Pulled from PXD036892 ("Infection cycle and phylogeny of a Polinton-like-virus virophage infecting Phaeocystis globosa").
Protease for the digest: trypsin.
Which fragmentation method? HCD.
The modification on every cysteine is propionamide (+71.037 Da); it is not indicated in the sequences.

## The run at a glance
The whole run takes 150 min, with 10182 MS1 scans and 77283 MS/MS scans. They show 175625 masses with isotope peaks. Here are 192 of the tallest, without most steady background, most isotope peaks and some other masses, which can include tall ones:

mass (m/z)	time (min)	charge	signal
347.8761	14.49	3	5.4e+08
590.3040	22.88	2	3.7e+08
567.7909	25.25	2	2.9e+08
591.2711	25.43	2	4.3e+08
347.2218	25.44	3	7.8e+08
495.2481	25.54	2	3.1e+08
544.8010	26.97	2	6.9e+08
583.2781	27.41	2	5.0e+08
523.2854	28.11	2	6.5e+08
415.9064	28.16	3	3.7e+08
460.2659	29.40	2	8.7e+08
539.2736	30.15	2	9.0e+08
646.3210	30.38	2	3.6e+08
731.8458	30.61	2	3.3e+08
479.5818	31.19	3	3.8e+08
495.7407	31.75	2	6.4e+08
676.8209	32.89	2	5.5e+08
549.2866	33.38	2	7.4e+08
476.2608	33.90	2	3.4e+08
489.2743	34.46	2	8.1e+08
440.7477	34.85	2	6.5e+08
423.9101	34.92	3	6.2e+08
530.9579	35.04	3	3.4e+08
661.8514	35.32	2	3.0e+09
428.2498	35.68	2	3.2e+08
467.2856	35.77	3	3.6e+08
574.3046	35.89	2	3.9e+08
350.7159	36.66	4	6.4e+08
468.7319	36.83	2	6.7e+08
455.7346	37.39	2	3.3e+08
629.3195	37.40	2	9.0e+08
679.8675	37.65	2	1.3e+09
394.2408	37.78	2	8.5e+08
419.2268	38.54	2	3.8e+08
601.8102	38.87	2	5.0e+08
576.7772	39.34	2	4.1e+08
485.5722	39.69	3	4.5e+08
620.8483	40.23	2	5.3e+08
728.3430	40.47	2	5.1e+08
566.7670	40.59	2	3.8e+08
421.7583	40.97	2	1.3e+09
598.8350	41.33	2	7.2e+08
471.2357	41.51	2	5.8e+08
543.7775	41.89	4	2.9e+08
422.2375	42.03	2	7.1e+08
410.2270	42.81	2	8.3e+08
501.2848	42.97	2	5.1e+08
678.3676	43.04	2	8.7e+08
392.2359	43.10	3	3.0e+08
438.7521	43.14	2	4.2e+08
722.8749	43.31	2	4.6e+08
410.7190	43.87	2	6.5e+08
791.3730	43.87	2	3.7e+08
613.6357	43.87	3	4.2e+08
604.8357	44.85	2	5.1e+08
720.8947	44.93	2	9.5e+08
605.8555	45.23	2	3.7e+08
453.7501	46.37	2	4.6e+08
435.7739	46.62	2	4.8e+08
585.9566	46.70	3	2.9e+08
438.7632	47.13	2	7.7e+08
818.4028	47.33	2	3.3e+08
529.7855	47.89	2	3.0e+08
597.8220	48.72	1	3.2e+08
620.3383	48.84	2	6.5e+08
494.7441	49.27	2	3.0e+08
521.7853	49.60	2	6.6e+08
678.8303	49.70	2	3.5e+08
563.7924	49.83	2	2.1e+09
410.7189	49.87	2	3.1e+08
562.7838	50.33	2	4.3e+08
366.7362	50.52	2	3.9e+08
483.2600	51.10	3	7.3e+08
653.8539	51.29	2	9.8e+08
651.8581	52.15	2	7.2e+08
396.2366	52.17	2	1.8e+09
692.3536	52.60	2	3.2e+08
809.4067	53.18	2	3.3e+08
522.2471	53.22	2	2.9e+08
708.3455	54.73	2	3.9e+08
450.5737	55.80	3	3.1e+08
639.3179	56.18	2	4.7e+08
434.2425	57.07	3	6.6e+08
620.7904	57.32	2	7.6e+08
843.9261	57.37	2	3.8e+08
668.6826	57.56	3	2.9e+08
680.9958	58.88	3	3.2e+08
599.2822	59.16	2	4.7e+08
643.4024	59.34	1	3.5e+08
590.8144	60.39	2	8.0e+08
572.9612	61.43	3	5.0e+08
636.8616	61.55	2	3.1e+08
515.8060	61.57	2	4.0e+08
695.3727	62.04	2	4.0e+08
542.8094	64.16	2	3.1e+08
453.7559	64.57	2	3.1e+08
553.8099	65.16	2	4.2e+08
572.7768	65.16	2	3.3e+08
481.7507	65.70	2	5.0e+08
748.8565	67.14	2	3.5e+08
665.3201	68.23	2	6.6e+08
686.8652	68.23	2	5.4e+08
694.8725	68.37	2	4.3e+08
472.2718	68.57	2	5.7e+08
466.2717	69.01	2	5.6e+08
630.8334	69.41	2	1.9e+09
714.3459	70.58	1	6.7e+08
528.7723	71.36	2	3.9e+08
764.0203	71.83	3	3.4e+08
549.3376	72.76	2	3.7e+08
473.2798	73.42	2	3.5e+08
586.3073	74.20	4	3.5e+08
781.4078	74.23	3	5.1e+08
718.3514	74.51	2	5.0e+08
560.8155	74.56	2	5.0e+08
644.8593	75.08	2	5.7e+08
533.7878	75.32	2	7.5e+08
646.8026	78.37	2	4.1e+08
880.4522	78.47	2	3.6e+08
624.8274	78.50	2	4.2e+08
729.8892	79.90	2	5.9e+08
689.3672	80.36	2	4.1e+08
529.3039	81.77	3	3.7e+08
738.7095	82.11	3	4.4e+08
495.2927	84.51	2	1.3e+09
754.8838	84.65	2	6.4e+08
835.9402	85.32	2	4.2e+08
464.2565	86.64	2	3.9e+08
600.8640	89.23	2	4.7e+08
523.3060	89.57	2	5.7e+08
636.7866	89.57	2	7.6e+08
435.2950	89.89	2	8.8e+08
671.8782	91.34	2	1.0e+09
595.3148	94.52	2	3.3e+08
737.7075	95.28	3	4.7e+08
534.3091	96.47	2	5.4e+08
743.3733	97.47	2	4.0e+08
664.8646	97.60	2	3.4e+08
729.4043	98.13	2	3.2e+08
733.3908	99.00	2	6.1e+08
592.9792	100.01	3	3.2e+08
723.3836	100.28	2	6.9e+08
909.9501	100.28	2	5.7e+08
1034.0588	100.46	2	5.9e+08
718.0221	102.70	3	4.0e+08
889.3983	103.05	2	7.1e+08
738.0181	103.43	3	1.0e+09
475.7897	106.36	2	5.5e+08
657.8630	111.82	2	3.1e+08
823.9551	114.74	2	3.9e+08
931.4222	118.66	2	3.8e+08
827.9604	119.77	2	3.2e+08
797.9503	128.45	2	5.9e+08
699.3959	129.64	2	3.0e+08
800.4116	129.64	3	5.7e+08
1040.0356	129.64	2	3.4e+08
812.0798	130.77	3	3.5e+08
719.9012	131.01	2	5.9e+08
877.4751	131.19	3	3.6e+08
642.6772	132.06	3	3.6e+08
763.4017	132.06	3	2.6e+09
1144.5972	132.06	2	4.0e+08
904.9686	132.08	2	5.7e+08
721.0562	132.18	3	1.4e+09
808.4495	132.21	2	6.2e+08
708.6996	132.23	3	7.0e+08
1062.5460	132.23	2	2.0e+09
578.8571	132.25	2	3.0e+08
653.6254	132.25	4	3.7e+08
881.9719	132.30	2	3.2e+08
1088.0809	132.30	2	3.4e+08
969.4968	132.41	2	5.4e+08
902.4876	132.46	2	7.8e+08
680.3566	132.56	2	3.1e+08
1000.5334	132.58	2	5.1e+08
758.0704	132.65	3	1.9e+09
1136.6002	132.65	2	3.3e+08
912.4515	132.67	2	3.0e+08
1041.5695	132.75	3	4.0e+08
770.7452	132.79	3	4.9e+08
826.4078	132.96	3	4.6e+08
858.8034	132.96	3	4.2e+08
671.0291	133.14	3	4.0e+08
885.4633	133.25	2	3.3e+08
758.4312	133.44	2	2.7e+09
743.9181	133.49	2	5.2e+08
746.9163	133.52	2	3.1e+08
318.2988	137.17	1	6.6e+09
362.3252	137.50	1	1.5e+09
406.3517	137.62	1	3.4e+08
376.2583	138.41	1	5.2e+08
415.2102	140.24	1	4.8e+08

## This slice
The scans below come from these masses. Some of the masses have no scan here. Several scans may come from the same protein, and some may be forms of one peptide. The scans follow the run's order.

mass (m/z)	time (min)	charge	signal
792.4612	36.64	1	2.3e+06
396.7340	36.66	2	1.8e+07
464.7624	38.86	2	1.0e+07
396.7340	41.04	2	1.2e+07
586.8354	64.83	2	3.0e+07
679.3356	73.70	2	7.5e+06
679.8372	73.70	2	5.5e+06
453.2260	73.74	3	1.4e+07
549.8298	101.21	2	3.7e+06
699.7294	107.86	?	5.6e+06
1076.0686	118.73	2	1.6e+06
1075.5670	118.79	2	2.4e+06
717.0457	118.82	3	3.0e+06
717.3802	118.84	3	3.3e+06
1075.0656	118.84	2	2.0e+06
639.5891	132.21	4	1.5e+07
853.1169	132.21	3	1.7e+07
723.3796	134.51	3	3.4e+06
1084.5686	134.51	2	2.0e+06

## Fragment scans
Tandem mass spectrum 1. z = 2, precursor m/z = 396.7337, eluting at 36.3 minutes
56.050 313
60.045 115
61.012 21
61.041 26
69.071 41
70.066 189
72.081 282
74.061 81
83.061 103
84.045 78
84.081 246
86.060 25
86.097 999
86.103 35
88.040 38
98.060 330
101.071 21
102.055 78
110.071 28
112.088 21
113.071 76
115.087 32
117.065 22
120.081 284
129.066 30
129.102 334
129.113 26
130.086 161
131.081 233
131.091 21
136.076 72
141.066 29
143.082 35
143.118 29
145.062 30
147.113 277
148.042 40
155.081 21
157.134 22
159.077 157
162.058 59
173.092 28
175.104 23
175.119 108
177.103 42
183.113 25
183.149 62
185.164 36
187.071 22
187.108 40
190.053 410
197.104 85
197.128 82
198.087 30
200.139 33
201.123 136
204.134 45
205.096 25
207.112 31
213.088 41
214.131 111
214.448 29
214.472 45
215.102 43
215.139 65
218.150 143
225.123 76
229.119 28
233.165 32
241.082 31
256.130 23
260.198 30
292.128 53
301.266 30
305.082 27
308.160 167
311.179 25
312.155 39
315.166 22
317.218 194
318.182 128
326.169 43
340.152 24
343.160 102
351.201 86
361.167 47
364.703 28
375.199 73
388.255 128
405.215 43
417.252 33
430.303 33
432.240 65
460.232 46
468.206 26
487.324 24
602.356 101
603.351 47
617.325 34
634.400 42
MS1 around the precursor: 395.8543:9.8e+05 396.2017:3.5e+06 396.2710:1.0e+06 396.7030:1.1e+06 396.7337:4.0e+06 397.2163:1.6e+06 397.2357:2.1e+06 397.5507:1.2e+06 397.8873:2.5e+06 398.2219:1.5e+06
Call: TGFVAIGK
Match confidence: high, 99%
Lower-ranked matches: nothing close
Ions assigned: V immonium at 72.08, a1 at 74.06, K-NH3 immonium at 84.08, L/I immonium at 86.10, F immonium at 120.08, y1-H2O at 129.10, y1-NH3 at 130.09, a2 at 131.08, y1-NH3+i at 131.09, b2-H2O at 141.07, y1 at 147.11, b2 at 159.08, y2-NH3 at 187.11, y2 at 204.13, y3 at 317.22, FVA internal at 318.18, y4 at 388.26, b4 at 405.22, y5 at 487.32

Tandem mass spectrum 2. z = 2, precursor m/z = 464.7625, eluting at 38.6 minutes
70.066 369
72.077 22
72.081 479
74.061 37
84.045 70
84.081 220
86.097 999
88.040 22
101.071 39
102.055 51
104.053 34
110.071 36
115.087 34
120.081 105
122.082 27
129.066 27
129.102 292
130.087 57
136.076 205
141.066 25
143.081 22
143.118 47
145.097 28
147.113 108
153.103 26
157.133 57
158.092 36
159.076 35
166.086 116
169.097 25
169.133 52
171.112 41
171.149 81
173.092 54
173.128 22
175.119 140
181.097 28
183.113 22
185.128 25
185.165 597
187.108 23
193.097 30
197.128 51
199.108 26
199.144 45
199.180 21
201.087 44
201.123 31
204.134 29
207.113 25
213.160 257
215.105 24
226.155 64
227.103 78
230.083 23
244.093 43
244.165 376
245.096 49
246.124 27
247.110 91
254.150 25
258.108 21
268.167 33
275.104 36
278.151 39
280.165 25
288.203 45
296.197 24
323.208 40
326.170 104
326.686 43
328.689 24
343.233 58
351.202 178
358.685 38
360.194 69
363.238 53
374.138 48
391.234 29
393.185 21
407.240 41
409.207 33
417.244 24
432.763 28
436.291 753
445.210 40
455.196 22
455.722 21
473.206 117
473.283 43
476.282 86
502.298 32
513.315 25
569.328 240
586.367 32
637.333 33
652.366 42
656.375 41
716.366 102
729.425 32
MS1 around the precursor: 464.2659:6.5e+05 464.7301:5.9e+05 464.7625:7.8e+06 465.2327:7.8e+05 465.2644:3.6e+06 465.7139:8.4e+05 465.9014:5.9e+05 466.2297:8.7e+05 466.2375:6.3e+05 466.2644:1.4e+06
Call: LVM[+15.9949]PEVPK
Match confidence: high, 98%
Lower-ranked matches: nothing close
Ions assigned: P immonium at 70.07, V immonium at 72.08, E-H2O immonium at 84.05, K-NH3 immonium at 84.08, L/I immonium at 86.10, E immonium at 102.06, M immonium at 104.05, y1-H2O at 129.10, y1-NH3 at 130.09, y1 at 147.11, VP-CO internal at 169.13, a2 at 185.17, VP internal at 197.13, PE-CO internal at 199.11, b2 at 213.16, y2-H2O at 226.16, PE internal at 227.10, y2 at 244.17, M[+15.9949]P internal at 245.10, VM[+15.9949] internal at 247.11, b3-CH4SO at 296.20, PEV internal at 326.17, y6-CH4SO(2+) at 326.69, y3 at 343.23, y6(2+) at 358.69, b3 at 360.19, M[+15.9949]PE internal at 374.14, prec-CH4SO(2+) at 432.76, VM[+15.9949]PE internal at 473.21, y5 at 569.33, y6-CH4SO at 652.37, y6 at 716.37

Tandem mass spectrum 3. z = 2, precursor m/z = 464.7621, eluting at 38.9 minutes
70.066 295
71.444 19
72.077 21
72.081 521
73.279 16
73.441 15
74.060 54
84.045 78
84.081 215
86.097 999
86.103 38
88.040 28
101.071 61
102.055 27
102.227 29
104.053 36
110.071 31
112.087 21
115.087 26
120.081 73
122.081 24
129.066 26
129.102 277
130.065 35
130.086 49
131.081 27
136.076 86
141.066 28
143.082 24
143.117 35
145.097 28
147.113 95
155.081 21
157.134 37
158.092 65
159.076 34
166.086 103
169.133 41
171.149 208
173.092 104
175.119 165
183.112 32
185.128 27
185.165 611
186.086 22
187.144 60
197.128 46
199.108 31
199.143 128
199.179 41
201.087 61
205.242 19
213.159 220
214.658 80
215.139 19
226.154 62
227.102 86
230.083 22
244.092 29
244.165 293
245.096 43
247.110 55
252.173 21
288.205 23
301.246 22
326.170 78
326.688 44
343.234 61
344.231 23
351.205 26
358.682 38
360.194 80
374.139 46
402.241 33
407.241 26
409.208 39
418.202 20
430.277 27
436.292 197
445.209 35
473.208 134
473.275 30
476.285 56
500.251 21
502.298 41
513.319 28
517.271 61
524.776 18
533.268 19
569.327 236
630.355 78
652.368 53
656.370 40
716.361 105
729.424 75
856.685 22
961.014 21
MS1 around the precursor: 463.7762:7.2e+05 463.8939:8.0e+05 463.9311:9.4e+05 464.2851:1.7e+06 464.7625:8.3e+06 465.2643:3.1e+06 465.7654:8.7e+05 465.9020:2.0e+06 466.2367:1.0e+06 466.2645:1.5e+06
Same precursor as scan 2 and at about the same time. Recurring here: scan 2's b2, b3, y1, y2, y3, y5, y6 and y6(2+).
Call: LVM[+15.9949]PEVPK
Match confidence: fairly high, 95%
Lower-ranked matches: nothing close
Ions assigned: P immonium at 70.07, V immonium at 72.08, E-H2O immonium at 84.05, K-NH3 immonium at 84.08, L/I immonium at 86.10, E immonium at 102.06, M immonium at 104.05, y1-H2O at 129.10, y1-NH3 at 130.09, y1 at 147.11, VP-CO internal at 169.13, a2 at 185.17, VP internal at 197.13, PE-CO internal at 199.11, b2 at 213.16, y2-H2O at 226.15, PE internal at 227.10, y2 at 244.17, M[+15.9949]P internal at 245.10, VM[+15.9949] internal at 247.11, PEV internal at 326.17, y6-CH4SO(2+) at 326.69, y3 at 343.23, y6(2+) at 358.68, b3 at 360.19, M[+15.9949]PE internal at 374.14, VM[+15.9949]PE internal at 473.21, y5 at 569.33, y6-CH4SO at 652.37, y6 at 716.36

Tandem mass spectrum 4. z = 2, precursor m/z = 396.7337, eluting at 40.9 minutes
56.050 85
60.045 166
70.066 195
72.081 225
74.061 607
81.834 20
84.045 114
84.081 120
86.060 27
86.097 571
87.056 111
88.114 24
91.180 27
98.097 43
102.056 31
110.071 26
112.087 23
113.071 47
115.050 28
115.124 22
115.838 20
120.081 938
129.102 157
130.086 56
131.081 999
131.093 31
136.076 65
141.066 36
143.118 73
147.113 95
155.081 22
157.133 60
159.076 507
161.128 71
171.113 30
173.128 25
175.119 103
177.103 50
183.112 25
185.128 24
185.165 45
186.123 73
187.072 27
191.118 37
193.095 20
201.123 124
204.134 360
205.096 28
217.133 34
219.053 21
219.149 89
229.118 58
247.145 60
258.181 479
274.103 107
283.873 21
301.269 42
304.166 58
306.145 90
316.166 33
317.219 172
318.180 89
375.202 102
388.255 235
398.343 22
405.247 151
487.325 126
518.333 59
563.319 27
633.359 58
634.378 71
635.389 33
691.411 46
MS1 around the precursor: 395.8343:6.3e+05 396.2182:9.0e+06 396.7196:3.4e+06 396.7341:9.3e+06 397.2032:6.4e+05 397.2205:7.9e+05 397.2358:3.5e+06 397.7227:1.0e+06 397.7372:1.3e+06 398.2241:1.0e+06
Same precursor as scan 1, but 5 min later. Shared peaks include that scan's b2, y1, y2, y3, y4 and y5.
Call: TGFVAIGK
Match confidence: high, 99%
Lower-ranked matches: nothing close
Ions assigned: V immonium at 72.08, a1 at 74.06, K-NH3 immonium at 84.08, L/I immonium at 86.10, F immonium at 120.08, y1-H2O at 129.10, y1-NH3 at 130.09, a2 at 131.08, b2-H2O at 141.07, VA-CO internal at 143.12, y1 at 147.11, AI-CO internal at 157.13, b2 at 159.08, VA internal at 171.11, GF-CO internal at 177.10, AI internal at 185.13, y2-H2O at 186.12, y2 at 204.13, GF internal at 205.10, FV-CO internal at 219.15, FV internal at 247.15, GFV internal at 304.17, b3 at 306.15, y3 at 317.22, FVA internal at 318.18, GFVA internal at 375.20, y4 at 388.26, y5 at 487.33, y7 at 691.41

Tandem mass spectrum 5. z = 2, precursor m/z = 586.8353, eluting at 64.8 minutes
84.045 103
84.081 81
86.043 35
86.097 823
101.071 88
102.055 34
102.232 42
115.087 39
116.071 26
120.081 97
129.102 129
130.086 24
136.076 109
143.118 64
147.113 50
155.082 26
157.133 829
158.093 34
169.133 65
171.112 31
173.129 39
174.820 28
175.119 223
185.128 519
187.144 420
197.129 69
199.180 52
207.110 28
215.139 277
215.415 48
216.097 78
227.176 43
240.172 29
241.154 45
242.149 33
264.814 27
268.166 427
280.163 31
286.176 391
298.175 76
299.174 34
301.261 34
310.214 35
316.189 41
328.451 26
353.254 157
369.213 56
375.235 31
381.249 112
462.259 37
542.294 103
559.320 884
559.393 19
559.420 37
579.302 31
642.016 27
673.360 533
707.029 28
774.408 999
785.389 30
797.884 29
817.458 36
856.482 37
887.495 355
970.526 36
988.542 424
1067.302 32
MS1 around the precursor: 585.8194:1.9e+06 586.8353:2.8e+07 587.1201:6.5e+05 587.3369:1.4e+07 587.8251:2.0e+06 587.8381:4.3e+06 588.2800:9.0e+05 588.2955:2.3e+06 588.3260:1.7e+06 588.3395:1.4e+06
Call: ALTLTNPSSLR
Match confidence: high, 99%
Lower-ranked matches: nothing close
Ions assigned: L/I immonium at 86.10, a2 at 157.13, y1-NH3 at 158.09, y1 at 175.12, b2 at 185.13, LT-CO internal at 187.14, LT-H2O internal at 197.13, LT internal at 215.14, TN internal at 216.10, b3-H2O at 268.17, y5(2+) at 280.16, b3 at 286.18, TLT-H2O internal at 298.18, TLT internal at 316.19, y3 at 375.24, b4-H2O at 381.25, y5-NH3 at 542.29, y5 at 559.32, y6 at 673.36, y7 at 774.41, y8 at 887.50, y9-H2O at 970.53, y9 at 988.54

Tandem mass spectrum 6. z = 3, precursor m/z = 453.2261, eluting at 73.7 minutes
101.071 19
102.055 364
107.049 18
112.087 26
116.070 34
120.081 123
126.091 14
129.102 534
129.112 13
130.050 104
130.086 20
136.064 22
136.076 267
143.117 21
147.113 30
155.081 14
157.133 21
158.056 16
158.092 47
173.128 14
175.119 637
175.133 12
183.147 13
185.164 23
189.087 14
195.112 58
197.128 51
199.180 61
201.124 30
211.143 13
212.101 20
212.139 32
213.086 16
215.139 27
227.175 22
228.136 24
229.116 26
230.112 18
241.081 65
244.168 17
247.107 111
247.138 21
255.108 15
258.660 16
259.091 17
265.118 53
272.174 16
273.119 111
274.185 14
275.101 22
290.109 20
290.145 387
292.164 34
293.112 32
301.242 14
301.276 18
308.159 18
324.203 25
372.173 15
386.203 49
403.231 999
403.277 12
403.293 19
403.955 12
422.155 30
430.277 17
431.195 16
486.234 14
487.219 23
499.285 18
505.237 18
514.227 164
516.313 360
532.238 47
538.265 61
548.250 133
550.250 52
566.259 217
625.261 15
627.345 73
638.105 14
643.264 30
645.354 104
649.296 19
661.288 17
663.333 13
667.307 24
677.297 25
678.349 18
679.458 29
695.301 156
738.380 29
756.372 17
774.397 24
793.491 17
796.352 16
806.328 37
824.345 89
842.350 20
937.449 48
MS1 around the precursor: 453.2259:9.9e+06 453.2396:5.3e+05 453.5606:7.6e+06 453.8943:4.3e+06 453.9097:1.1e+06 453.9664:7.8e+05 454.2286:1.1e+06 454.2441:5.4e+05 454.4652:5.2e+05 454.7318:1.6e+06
Call: EYKYEELLDR
Match confidence: high, 99%
Lower-ranked matches: nothing close
Ions assigned: a1 at 102.06, R-NH3 immonium at 112.09, R immonium at 129.11, Y immonium at 136.08, y1-NH3 at 158.09, y1 at 175.12, LL-CO internal at 199.18, LD-CO internal at 201.12, LL internal at 227.18, LD internal at 229.12, EE-H2O internal at 241.08, y4(2+) at 258.66, EE internal at 259.09, a2 at 265.12, y2-NH3 at 273.12, b2-H2O at 275.10, y2 at 290.15, YK internal at 292.16, b2 at 293.11, EEL internal at 372.17, y3-NH3 at 386.20, y3 at 403.23, YEE internal at 422.16, y4-NH3 at 499.29, y4 at 516.31, KYEE internal at 550.25, b4-H2O at 566.26, y5-H2O at 627.35, y5 at 645.35, b5-H2O at 695.30, y6 at 774.40, b6-H2O at 824.35, b6 at 842.35

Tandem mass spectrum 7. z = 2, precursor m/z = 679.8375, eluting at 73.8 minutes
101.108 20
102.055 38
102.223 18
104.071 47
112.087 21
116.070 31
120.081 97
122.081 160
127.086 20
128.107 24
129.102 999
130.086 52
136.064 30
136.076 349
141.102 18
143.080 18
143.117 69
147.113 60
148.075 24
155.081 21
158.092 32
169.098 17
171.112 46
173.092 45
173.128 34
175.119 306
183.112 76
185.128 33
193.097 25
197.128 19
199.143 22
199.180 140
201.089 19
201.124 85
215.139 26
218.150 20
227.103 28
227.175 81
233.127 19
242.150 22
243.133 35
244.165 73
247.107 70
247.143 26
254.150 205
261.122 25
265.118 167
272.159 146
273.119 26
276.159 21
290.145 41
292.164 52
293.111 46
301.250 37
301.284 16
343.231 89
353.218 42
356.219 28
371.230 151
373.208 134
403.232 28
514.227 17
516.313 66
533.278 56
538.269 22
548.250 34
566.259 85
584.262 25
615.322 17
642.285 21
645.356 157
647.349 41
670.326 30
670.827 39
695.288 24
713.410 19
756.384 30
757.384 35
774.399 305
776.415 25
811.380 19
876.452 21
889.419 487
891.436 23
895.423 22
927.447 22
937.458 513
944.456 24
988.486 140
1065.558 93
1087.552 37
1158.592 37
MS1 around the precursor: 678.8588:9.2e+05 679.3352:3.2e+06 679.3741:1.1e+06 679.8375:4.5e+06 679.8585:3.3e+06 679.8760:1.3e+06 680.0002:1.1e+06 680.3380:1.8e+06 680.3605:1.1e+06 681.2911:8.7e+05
Call: EYKYEELLDR as its M+1 isotope
Match confidence: high, 99%
Lower-ranked matches: nothing close
Ions assigned: K immonium at 101.11, a1 at 102.06, R-NH3 immonium at 112.09, Y immonium at 136.08, y1-NH3 at 158.09, y1 at 175.12, a2 at 265.12, y2-NH3 at 273.12, y2 at 290.15, b2 at 293.11, ELL internal at 356.22, y3 at 403.23, y4 at 516.31, y8(2+) at 533.28, b4-H2O at 566.26, b4 at 584.26, y5 at 645.36, prec-H2O(2+) at 670.33, prec-NH3(2+) at 670.83, y6-H2O at 756.38, y6-NH3 at 757.38, y6 at 774.40, y7 at 937.46, y8 at 1065.56

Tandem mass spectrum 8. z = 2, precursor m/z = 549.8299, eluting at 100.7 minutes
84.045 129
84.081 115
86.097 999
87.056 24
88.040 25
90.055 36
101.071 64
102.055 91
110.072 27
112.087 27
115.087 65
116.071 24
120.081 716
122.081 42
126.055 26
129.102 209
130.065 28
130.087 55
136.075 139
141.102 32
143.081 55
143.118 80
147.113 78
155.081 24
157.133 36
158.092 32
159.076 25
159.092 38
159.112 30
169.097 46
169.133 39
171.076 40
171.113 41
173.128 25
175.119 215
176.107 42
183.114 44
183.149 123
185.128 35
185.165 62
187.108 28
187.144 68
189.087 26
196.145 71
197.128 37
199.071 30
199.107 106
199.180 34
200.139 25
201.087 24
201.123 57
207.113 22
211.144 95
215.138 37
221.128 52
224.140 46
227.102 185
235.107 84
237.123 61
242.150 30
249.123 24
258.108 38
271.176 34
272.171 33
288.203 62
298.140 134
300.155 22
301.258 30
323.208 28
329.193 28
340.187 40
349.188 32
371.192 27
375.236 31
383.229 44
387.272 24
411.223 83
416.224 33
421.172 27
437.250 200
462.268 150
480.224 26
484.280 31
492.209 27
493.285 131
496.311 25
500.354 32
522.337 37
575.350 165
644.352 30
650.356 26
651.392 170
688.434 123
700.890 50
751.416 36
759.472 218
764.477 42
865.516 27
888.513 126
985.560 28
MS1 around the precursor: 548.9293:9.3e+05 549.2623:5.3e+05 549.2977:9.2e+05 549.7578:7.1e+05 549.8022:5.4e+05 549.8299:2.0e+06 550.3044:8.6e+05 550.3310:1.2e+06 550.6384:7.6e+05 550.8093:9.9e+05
Call: LPEALLSSLR
Match confidence: high, 99%
Lower-ranked matches: nothing close
Ions assigned: E-H2O immonium at 84.05, L/I immonium at 86.10, E immonium at 102.06, R-NH3 immonium at 112.09, y1-NH3 at 158.09, y1 at 175.12, a2 at 183.15, b2 at 211.14, y2-NH3 at 271.18, y2 at 288.20, PEA internal at 298.14, b3 at 340.19, y3 at 375.24, a4 at 383.23, b4 at 411.22, y4 at 462.27, y9-H2O(2+) at 484.28, y9(2+) at 493.29, y5 at 575.35, y6 at 688.43, y7 at 759.47, y8 at 888.51, y9 at 985.56

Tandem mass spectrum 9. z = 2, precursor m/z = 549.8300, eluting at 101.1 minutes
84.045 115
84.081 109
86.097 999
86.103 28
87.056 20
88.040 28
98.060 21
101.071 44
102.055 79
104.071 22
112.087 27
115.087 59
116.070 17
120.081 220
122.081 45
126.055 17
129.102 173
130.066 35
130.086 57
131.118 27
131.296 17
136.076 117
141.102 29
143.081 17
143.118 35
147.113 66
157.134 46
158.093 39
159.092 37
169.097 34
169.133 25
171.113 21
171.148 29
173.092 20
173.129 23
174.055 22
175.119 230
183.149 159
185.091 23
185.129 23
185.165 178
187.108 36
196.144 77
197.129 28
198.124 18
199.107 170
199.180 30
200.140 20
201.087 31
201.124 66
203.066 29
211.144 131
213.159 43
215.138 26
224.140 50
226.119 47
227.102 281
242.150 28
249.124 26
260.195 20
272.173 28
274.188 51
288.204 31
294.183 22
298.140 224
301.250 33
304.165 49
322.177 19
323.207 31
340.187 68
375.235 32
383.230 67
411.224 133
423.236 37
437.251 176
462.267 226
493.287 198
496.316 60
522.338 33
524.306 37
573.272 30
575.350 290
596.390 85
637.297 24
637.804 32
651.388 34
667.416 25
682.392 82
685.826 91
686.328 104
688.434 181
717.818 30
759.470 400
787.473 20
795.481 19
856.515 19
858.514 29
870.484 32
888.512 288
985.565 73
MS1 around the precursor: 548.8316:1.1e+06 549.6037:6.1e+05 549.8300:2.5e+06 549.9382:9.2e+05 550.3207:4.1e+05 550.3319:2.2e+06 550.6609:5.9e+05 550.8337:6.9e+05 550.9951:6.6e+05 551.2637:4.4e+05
The same precursor as scan 8 and at about the same time. Shared peaks include that scan's y3, y4, y5, y6, y7, y8, y9 and y9(2+).
Call: LPEALLSSLR
Match confidence: high, 99%
Lower-ranked matches: nothing close
Ions assigned: E-H2O immonium at 84.05, L/I immonium at 86.10, E immonium at 102.06, R-NH3 immonium at 112.09, AL-CO internal at 157.13, y1-NH3 at 158.09, EA-CO internal at 173.09, LS-CO internal at 173.13, y1 at 175.12, a2 at 183.15, AL internal at 185.13, PE-CO internal at 199.11, EA internal at 201.09, LS internal at 201.12, b2 at 211.14, PE internal at 227.10, y2 at 288.20, PEA internal at 298.14, b3-H2O at 322.18, b3 at 340.19, y3 at 375.24, a4 at 383.23, b4 at 411.22, y4 at 462.27, y9(2+) at 493.29, a5 at 496.32, b5 at 524.31, y5 at 575.35, y6 at 688.43, y7 at 759.47, y8 at 888.51, y9 at 985.57

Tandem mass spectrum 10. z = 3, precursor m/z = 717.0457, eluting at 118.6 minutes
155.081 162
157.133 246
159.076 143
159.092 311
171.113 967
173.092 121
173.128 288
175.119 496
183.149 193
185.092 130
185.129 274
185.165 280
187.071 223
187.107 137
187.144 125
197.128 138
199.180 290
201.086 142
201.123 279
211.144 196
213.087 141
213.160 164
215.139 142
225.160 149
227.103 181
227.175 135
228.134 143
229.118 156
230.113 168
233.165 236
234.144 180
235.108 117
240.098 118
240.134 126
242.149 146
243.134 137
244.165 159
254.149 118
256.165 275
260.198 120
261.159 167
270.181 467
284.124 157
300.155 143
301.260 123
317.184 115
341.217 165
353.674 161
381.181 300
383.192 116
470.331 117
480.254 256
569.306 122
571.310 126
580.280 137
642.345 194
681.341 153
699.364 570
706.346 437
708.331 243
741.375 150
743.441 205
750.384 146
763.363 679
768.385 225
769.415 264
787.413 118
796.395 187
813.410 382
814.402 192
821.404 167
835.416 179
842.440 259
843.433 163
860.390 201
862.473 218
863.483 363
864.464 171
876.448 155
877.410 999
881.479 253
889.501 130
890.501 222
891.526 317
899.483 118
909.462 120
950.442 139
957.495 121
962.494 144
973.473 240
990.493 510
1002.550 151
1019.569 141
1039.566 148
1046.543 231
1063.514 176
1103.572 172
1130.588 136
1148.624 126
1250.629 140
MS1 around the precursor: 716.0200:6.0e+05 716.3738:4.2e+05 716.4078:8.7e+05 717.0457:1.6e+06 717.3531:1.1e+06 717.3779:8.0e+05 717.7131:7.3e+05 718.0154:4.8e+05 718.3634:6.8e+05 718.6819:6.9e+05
Call: AVVAETGASLFLINGPEVM[+15.9949]SK
Match confidence: high, 99%
Lower-ranked matches: nothing close
Ions assigned: b2 at 171.11, TGA internal at 230.11, y2 at 234.14, b3 at 270.18, GPE internal at 284.12, VAE internal at 300.16, y3-CH4SO at 317.18, b4 at 341.22, y6(2+) at 353.67, y3 at 381.18, GPEV internal at 383.19, y4 at 480.25, b6 at 571.31, y6-CH4SO at 642.35, b8 at 699.36, y6 at 706.35, y7 at 763.36, b9-H2O at 768.39, y8-CH4SO at 813.41, y8-NH3 at 860.39, y8 at 877.41, b10-H2O at 881.48, b10 at 899.48, y9-NH3 at 973.47, y9 at 990.49, b11 at 1046.54, y10 at 1103.57, y11 at 1250.63

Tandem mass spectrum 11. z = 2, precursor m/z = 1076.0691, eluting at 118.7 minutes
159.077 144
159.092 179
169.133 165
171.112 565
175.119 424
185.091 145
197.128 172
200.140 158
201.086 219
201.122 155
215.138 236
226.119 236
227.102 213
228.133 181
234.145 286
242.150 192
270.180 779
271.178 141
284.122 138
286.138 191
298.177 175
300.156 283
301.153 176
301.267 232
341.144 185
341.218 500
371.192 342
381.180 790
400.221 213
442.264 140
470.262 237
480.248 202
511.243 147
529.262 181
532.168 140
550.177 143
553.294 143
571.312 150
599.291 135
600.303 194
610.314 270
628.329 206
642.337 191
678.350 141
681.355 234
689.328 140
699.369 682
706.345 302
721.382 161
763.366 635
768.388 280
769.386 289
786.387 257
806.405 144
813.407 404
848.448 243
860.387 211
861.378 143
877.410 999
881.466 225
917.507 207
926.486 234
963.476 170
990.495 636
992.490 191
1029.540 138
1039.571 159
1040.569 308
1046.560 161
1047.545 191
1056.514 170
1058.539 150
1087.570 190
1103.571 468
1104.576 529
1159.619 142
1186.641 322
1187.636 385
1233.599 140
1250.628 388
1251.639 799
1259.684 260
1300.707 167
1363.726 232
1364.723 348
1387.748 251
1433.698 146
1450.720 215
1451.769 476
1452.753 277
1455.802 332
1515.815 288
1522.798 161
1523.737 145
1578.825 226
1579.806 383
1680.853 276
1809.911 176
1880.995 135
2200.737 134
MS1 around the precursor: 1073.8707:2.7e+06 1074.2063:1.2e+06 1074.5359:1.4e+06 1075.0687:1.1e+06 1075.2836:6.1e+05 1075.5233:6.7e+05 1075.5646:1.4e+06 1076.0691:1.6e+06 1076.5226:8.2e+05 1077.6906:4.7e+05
Call: AVVAETGASLFLINGPEVM[+15.9949]SK as its M+2 isotope
Match confidence: high, 99%
Lower-ranked matches: nothing close
Ions assigned: TG internal at 159.08, b2 at 171.11, IN-CO internal at 200.14, AE internal at 201.09, SL internal at 201.12, PE internal at 227.10, IN internal at 228.13, y2 at 234.15, b3 at 270.18, GPE internal at 284.12, VAE internal at 300.16, b4 at 341.22, y3 at 381.18, a5 at 442.26, b5 at 470.26, y4 at 480.25, b6-H2O at 553.29, b6 at 571.31, b7-H2O at 610.31, b7 at 628.33, b8-H2O at 681.36, y6-NH3 at 689.33, b8 at 699.37, y6 at 706.35, y7 at 763.37, b9-H2O at 768.39, b9-H2O+i at 769.39, b9 at 786.39, y8-CH4SO at 813.41, y8-NH3 at 860.39, y8 at 877.41, b10-H2O at 881.47, y9 at 990.50, b11 at 1046.56, y10 at 1103.57, y10+i at 1104.58, b12 at 1159.62, y11-CH4SO at 1186.64, y11-CH4SO+i at 1187.64, y11-NH3 at 1233.60, y11 at 1250.63, y11+i at 1251.64, y12 at 1363.73, y12+i at 1364.72, y15 at 1578.83

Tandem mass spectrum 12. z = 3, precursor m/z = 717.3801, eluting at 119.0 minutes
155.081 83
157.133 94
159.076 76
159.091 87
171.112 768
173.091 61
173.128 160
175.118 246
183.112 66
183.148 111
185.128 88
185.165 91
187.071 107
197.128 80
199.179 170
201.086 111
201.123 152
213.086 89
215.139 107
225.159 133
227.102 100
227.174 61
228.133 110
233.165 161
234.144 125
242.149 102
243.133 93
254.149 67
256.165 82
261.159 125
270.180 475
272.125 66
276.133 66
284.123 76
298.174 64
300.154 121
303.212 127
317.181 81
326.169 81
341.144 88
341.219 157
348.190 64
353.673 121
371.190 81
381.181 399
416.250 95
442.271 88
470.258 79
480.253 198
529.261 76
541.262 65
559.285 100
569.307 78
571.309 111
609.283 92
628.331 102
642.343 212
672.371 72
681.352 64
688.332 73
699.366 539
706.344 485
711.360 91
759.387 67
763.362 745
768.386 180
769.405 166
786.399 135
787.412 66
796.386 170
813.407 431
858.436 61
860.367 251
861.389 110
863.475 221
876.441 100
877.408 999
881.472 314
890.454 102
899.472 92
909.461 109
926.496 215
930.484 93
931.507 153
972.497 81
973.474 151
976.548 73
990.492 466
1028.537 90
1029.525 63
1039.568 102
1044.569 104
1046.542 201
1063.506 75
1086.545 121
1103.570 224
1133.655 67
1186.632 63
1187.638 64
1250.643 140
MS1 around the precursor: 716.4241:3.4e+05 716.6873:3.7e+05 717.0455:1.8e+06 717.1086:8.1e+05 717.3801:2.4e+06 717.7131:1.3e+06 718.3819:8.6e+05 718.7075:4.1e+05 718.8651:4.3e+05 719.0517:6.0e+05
Call: AVVAETGASLFLINGPEVM[+15.9949]SK as its M+1 isotope
Match confidence: high, 99%
Lower-ranked matches: nothing close
Ions assigned: GP internal at 155.08, TG internal at 159.08, b2 at 171.11, AE-CO internal at 173.09, SL-CO internal at 173.13, SL-H2O internal at 183.11, LI-CO internal at 199.18, AE internal at 201.09, SL internal at 201.12, PE internal at 227.10, LI internal at 227.17, IN internal at 228.13, LF-CO internal at 233.17, y2 at 234.14, LF internal at 261.16, b3 at 270.18, GPE internal at 284.12, VAE internal at 300.15, y3-CH4SO at 317.18, PEV internal at 326.17, b4 at 341.22, SLF internal at 348.19, y6(2+) at 353.67, y3 at 381.18, y4-CH4SO at 416.25, b5 at 470.26, y4 at 480.25, b6 at 571.31, y5 at 609.28, b7 at 628.33, y6-CH4SO at 642.34, b8-H2O at 681.35, y6-H2O at 688.33, b8 at 699.37, y6 at 706.34, prec-NH3(3+) at 711.36, y7 at 763.36, b9-H2O at 768.39, b9 at 786.40, y8-CH4SO at 813.41, y8 at 877.41, b10-H2O at 881.47, b10 at 899.47, y9-CH4SO at 926.50, y9-NH3 at 973.47, y9 at 990.49, b11-H2O at 1028.54, b11 at 1046.54, y10-NH3 at 1086.55, y10 at 1103.57, y11 at 1250.64

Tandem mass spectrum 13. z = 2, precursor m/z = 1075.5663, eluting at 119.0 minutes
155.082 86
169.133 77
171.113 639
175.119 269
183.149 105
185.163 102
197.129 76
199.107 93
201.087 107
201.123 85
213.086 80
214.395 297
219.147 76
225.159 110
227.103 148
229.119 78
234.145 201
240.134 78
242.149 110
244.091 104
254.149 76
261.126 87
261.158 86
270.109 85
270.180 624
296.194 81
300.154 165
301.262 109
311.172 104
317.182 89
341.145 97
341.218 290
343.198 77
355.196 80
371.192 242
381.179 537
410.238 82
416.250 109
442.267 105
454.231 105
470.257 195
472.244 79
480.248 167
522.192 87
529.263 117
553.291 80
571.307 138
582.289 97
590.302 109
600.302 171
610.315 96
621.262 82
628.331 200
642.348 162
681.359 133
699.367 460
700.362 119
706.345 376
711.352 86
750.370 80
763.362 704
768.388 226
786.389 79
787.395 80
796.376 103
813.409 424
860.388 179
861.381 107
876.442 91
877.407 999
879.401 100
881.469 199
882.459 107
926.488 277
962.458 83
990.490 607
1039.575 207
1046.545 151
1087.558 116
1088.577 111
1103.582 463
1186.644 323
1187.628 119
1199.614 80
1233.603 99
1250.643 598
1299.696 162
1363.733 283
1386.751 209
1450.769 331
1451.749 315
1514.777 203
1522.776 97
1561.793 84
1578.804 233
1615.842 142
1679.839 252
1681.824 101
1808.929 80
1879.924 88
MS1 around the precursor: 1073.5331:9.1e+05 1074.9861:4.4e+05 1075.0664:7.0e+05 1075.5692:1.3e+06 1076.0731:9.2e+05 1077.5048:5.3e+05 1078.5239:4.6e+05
Call: AVVAETGASLFLINGPEVM[+15.9949]SK as its M+1 isotope
Match confidence: high, 99%
Lower-ranked matches: nothing close
Ions assigned: GP internal at 155.08, b2 at 171.11, PE-CO internal at 199.11, AE internal at 201.09, SL internal at 201.12, PE internal at 227.10, EV internal at 229.12, y2 at 234.15, LF internal at 261.16, b3 at 270.18, VAE internal at 300.15, y3-CH4SO at 317.18, b4 at 341.22, y3 at 381.18, y4-CH4SO at 416.25, a5 at 442.27, b5 at 470.26, y4 at 480.25, b6-H2O at 553.29, b6 at 571.31, b7-H2O at 610.32, b7 at 628.33, y6-CH4SO at 642.35, b8-H2O at 681.36, b8 at 699.37, y6 at 706.35, y7 at 763.36, b9-H2O at 768.39, b9 at 786.39, b9+i at 787.40, y8-CH4SO at 813.41, y8-NH3 at 860.39, y8 at 877.41, b10-H2O at 881.47, y9-CH4SO at 926.49, y9 at 990.49, y10-CH4SO at 1039.58, b11 at 1046.55, y10 at 1103.58, y11-CH4SO at 1186.64, y11-NH3 at 1233.60, y11 at 1250.64, y12 at 1363.73, b14 at 1386.75, y13 at 1450.77, y15-NH3 at 1561.79, y15 at 1578.80, y16 at 1679.84, y17 at 1808.93, y18 at 1879.92

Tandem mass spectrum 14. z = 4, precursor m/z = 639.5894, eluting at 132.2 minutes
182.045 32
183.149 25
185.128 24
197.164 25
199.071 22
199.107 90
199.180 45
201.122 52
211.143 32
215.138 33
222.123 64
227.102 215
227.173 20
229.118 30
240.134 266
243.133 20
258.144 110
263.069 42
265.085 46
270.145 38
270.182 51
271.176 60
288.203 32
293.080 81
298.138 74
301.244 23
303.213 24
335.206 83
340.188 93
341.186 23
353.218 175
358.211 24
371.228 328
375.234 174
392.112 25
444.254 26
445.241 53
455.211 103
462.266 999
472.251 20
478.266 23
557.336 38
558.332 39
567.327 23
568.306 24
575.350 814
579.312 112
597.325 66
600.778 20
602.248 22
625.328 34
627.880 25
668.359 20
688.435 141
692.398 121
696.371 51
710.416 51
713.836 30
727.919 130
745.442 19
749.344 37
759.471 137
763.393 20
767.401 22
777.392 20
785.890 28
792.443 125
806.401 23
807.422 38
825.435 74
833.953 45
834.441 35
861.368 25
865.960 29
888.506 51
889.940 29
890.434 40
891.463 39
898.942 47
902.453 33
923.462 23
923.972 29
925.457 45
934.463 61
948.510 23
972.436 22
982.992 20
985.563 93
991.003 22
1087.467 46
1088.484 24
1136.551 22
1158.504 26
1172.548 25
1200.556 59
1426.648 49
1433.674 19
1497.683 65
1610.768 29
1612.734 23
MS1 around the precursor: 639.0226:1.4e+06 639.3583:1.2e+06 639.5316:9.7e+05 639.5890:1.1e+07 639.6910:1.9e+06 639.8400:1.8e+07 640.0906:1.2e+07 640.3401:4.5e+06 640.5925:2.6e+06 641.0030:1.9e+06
Against scan 9, the neutral mass is about 1456.68 Da heavier. The peaks in common include scan 9's y2, y3, y4, y5, y6, y7, y8 and y9.
Call: EKLPEIDM[+15.9949]EAERLPEALLSSLR
Match confidence: high, 99%
Lower-ranked matches: nothing close
Ions assigned: LP-CO internal at 183.15, AL internal at 185.13, PE-CO internal at 199.11, LL-CO internal at 199.18, LS internal at 201.12, LP internal at 211.14, EI-CO internal at 215.14, PE internal at 227.10, LL internal at 227.17, ID internal at 229.12, b2-H2O at 240.13, EI internal at 243.13, b2 at 258.14, DM[+15.9949] internal at 263.07, y2-NH3 at 271.18, y2 at 288.20, PEA internal at 298.14, LPE internal at 340.19, b3-H2O at 353.22, y3-NH3 at 358.21, b3 at 371.23, y3 at 375.23, DM[+15.9949]E internal at 392.11, y4-H2O at 444.25, y4-NH3 at 445.24, PEID internal at 455.21, y4 at 462.27, y5-H2O at 557.34, y5-NH3 at 558.33, y5 at 575.35, b5-H2O at 579.31, b5 at 597.33, PEIDM[+15.9949] internal at 602.25, y11(2+) at 627.88, y6 at 688.44, y12(2+) at 692.40, b6 at 710.42, y13(2+) at 727.92, y7 at 759.47, b13(2+) at 785.89, y14(2+) at 792.44, b7-H2O at 807.42, b7 at 825.44, y15-CH4SO(2+) at 833.95, y15(2+) at 865.96, y8 at 888.51, b15-H2O(2+) at 889.94, b15-NH3(2+) at 890.43, b15(2+) at 898.94, y16(2+) at 923.46, y16(2+)+i at 923.97, b16-H2O(2+) at 925.46, b16(2+) at 934.46, y9 at 985.56, b17(2+) at 991.00, b10 at 1172.55

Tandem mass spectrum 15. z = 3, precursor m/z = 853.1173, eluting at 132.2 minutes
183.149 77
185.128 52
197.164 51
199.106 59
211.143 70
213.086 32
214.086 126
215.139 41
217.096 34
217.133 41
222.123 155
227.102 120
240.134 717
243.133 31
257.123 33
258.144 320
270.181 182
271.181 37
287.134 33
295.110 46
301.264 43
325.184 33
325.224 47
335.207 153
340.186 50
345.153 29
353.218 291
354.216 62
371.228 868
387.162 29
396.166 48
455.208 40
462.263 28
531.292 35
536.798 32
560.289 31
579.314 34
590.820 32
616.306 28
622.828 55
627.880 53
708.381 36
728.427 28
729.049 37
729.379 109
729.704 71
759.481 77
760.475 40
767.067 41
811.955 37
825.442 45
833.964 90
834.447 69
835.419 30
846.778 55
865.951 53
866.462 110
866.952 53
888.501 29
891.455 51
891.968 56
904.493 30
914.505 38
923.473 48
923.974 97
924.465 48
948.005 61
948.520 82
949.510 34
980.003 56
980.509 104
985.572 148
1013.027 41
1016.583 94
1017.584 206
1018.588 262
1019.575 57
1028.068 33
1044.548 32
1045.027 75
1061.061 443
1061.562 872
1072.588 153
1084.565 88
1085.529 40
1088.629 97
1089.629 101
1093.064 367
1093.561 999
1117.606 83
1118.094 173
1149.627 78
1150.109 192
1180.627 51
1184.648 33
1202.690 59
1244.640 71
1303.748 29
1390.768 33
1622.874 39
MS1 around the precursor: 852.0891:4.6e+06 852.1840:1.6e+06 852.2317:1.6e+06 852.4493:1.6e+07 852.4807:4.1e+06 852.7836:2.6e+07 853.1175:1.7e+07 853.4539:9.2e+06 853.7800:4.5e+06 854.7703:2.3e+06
Call: EKLPEIDM[+15.9949]EAERLPEALLSSLR as its M+2 isotope
Match confidence: high, 99%
Lower-ranked matches: nothing close
Ions assigned: b2-H2O at 240.13, b2 at 258.14, y2-NH3 at 271.18, LPE internal at 340.19, b3-H2O at 353.22, b3 at 371.23, y4 at 462.26, b5-H2O at 579.31, y11(2+) at 627.88, y7 at 759.48, b7 at 825.44, y15-CH4SO(2+) at 833.96, prec-NH3(3+) at 846.78, y15(2+) at 865.95, y8 at 888.50, y16(2+) at 923.47, y16(2+)+i at 923.97, y17(2+) at 980.00, y17(2+)+i at 980.51, y9 at 985.57, y18(2+) at 1044.55, y19-CH4SO(2+) at 1061.06, y19-CH4SO(2+)+i at 1061.56, y19-NH3(2+) at 1084.57, y19(2+) at 1093.06, y19(2+)+i at 1093.56

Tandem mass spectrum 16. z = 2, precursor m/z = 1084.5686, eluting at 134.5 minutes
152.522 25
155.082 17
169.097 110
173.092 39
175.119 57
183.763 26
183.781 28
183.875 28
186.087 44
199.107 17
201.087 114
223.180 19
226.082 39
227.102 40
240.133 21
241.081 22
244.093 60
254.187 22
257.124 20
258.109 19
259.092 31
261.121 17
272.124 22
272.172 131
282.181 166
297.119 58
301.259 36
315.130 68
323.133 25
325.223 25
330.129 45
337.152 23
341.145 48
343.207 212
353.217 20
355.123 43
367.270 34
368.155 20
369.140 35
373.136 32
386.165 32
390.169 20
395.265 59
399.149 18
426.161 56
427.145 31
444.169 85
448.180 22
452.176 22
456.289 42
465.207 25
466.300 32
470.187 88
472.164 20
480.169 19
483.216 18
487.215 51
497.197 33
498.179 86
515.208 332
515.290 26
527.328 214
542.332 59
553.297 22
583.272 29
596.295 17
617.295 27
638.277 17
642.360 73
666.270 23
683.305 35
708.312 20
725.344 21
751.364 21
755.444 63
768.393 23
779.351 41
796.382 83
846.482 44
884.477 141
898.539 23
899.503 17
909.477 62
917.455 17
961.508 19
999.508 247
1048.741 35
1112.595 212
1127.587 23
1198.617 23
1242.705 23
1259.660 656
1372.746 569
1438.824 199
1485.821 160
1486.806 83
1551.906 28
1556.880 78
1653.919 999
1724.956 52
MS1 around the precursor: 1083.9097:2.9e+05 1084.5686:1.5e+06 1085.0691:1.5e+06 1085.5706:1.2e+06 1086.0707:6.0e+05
Call: AEENAPAIIFIDEIDAIAPR
Match confidence: high, 99%
Lower-ranked matches: nothing close
Ions assigned: AP internal at 169.10, a2 at 173.09, y1 at 175.12, NA internal at 186.09, b2 at 201.09, EN-H2O internal at 226.08, APA internal at 240.13, EE-H2O internal at 241.08, EN internal at 244.09, EE internal at 259.09, y2 at 272.17, PAI internal at 282.18, ENA-H2O internal at 297.12, ENA internal at 315.13, b3 at 330.13, y3 at 343.21, APAI internal at 353.22, EEN-H2O internal at 355.12, EEN internal at 373.14, PAII internal at 395.27, b4-H2O at 426.16, b4-NH3 at 427.15, b4 at 444.17, y4 at 456.29, a5 at 487.22, b5-H2O at 497.20, b5-NH3 at 498.18, b5 at 515.21, y5 at 527.33, PAIIF internal at 542.33, y6 at 642.36, b7-NH3 at 666.27, b7 at 683.31, y7 at 755.44, a8 at 768.39, b8-NH3 at 779.35, b8 at 796.38, y8 at 884.48, b9 at 909.48, y9 at 999.51, y10 at 1112.60, y11 at 1259.66, y12 at 1372.75, y13 at 1485.82, y14 at 1556.88, y15 at 1653.92, y16 at 1724.96

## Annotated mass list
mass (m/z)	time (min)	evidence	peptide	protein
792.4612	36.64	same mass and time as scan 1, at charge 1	TGFVAIGK	Translation initiation factor IF2/IF5 domain-containing protein (A0A7S0I400)
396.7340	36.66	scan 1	TGFVAIGK	Translation initiation factor IF2/IF5 domain-containing protein (A0A7S0I400)
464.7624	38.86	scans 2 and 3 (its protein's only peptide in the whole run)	LVM[+15.9949]PEVPK	Uncharacterized protein (A0A7S0HCQ7) (rests on one peptide)
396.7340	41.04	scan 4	TGFVAIGK	Translation initiation factor IF2/IF5 domain-containing protein (A0A7S0I400)
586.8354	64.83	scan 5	ALTLTNPSSLR	Vesicle-fusing ATPase (A0A7S0HIC7)
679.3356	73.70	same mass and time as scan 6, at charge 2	EYKYEELLDR	Translation initiation factor IF2/IF5 domain-containing protein (A0A7S0I400)
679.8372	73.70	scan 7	EYKYEELLDR as its M+1 isotope	Translation initiation factor IF2/IF5 domain-containing protein (A0A7S0I400)
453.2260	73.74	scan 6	EYKYEELLDR	Translation initiation factor IF2/IF5 domain-containing protein (A0A7S0I400)
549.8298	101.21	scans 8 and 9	LPEALLSSLR	Vesicle-fusing ATPase (A0A7S0HIC7)
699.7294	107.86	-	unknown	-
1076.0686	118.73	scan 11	AVVAETGASLFLINGPEVM[+15.9949]SK as its M+2 isotope	Vesicle-fusing ATPase (A0A7S0HIC7)
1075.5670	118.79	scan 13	AVVAETGASLFLINGPEVM[+15.9949]SK as its M+1 isotope	Vesicle-fusing ATPase (A0A7S0HIC7)
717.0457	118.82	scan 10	AVVAETGASLFLINGPEVM[+15.9949]SK	Vesicle-fusing ATPase (A0A7S0HIC7)
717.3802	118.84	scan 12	AVVAETGASLFLINGPEVM[+15.9949]SK as its M+1 isotope	Vesicle-fusing ATPase (A0A7S0HIC7)
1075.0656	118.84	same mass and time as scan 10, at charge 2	AVVAETGASLFLINGPEVM[+15.9949]SK	Vesicle-fusing ATPase (A0A7S0HIC7)
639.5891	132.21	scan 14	EKLPEIDM[+15.9949]EAERLPEALLSSLR	Vesicle-fusing ATPase (A0A7S0HIC7)
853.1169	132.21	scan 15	EKLPEIDM[+15.9949]EAERLPEALLSSLR as its M+2 isotope	Vesicle-fusing ATPase (A0A7S0HIC7)
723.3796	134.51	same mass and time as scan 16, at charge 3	AEENAPAIIFIDEIDAIAPR	Vesicle-fusing ATPase (A0A7S0HIC7)
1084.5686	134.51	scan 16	AEENAPAIIFIDEIDAIAPR	Vesicle-fusing ATPase (A0A7S0HIC7)

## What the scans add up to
- Scans 1, 4, 6 and 7: 2 peptides of Translation initiation factor IF2/IF5 domain-containing protein (PANT1444_LOCUS20296, A0A7S0I400, Phaeocystis antarctica). These scans cover residues 212-221 and 354-361 of its 370 residues.
- Scans 5, 8, 9, 10, 11, 12, 13, 14, 15 and 16: 5 peptides of Vesicle-fusing ATPase (PANT1444_LOCUS8163, A0A7S0HIC7, Phaeocystis antarctica). These scans cover residues 5-25, 41-60, 173-194 and 203-213 of its 271 residues.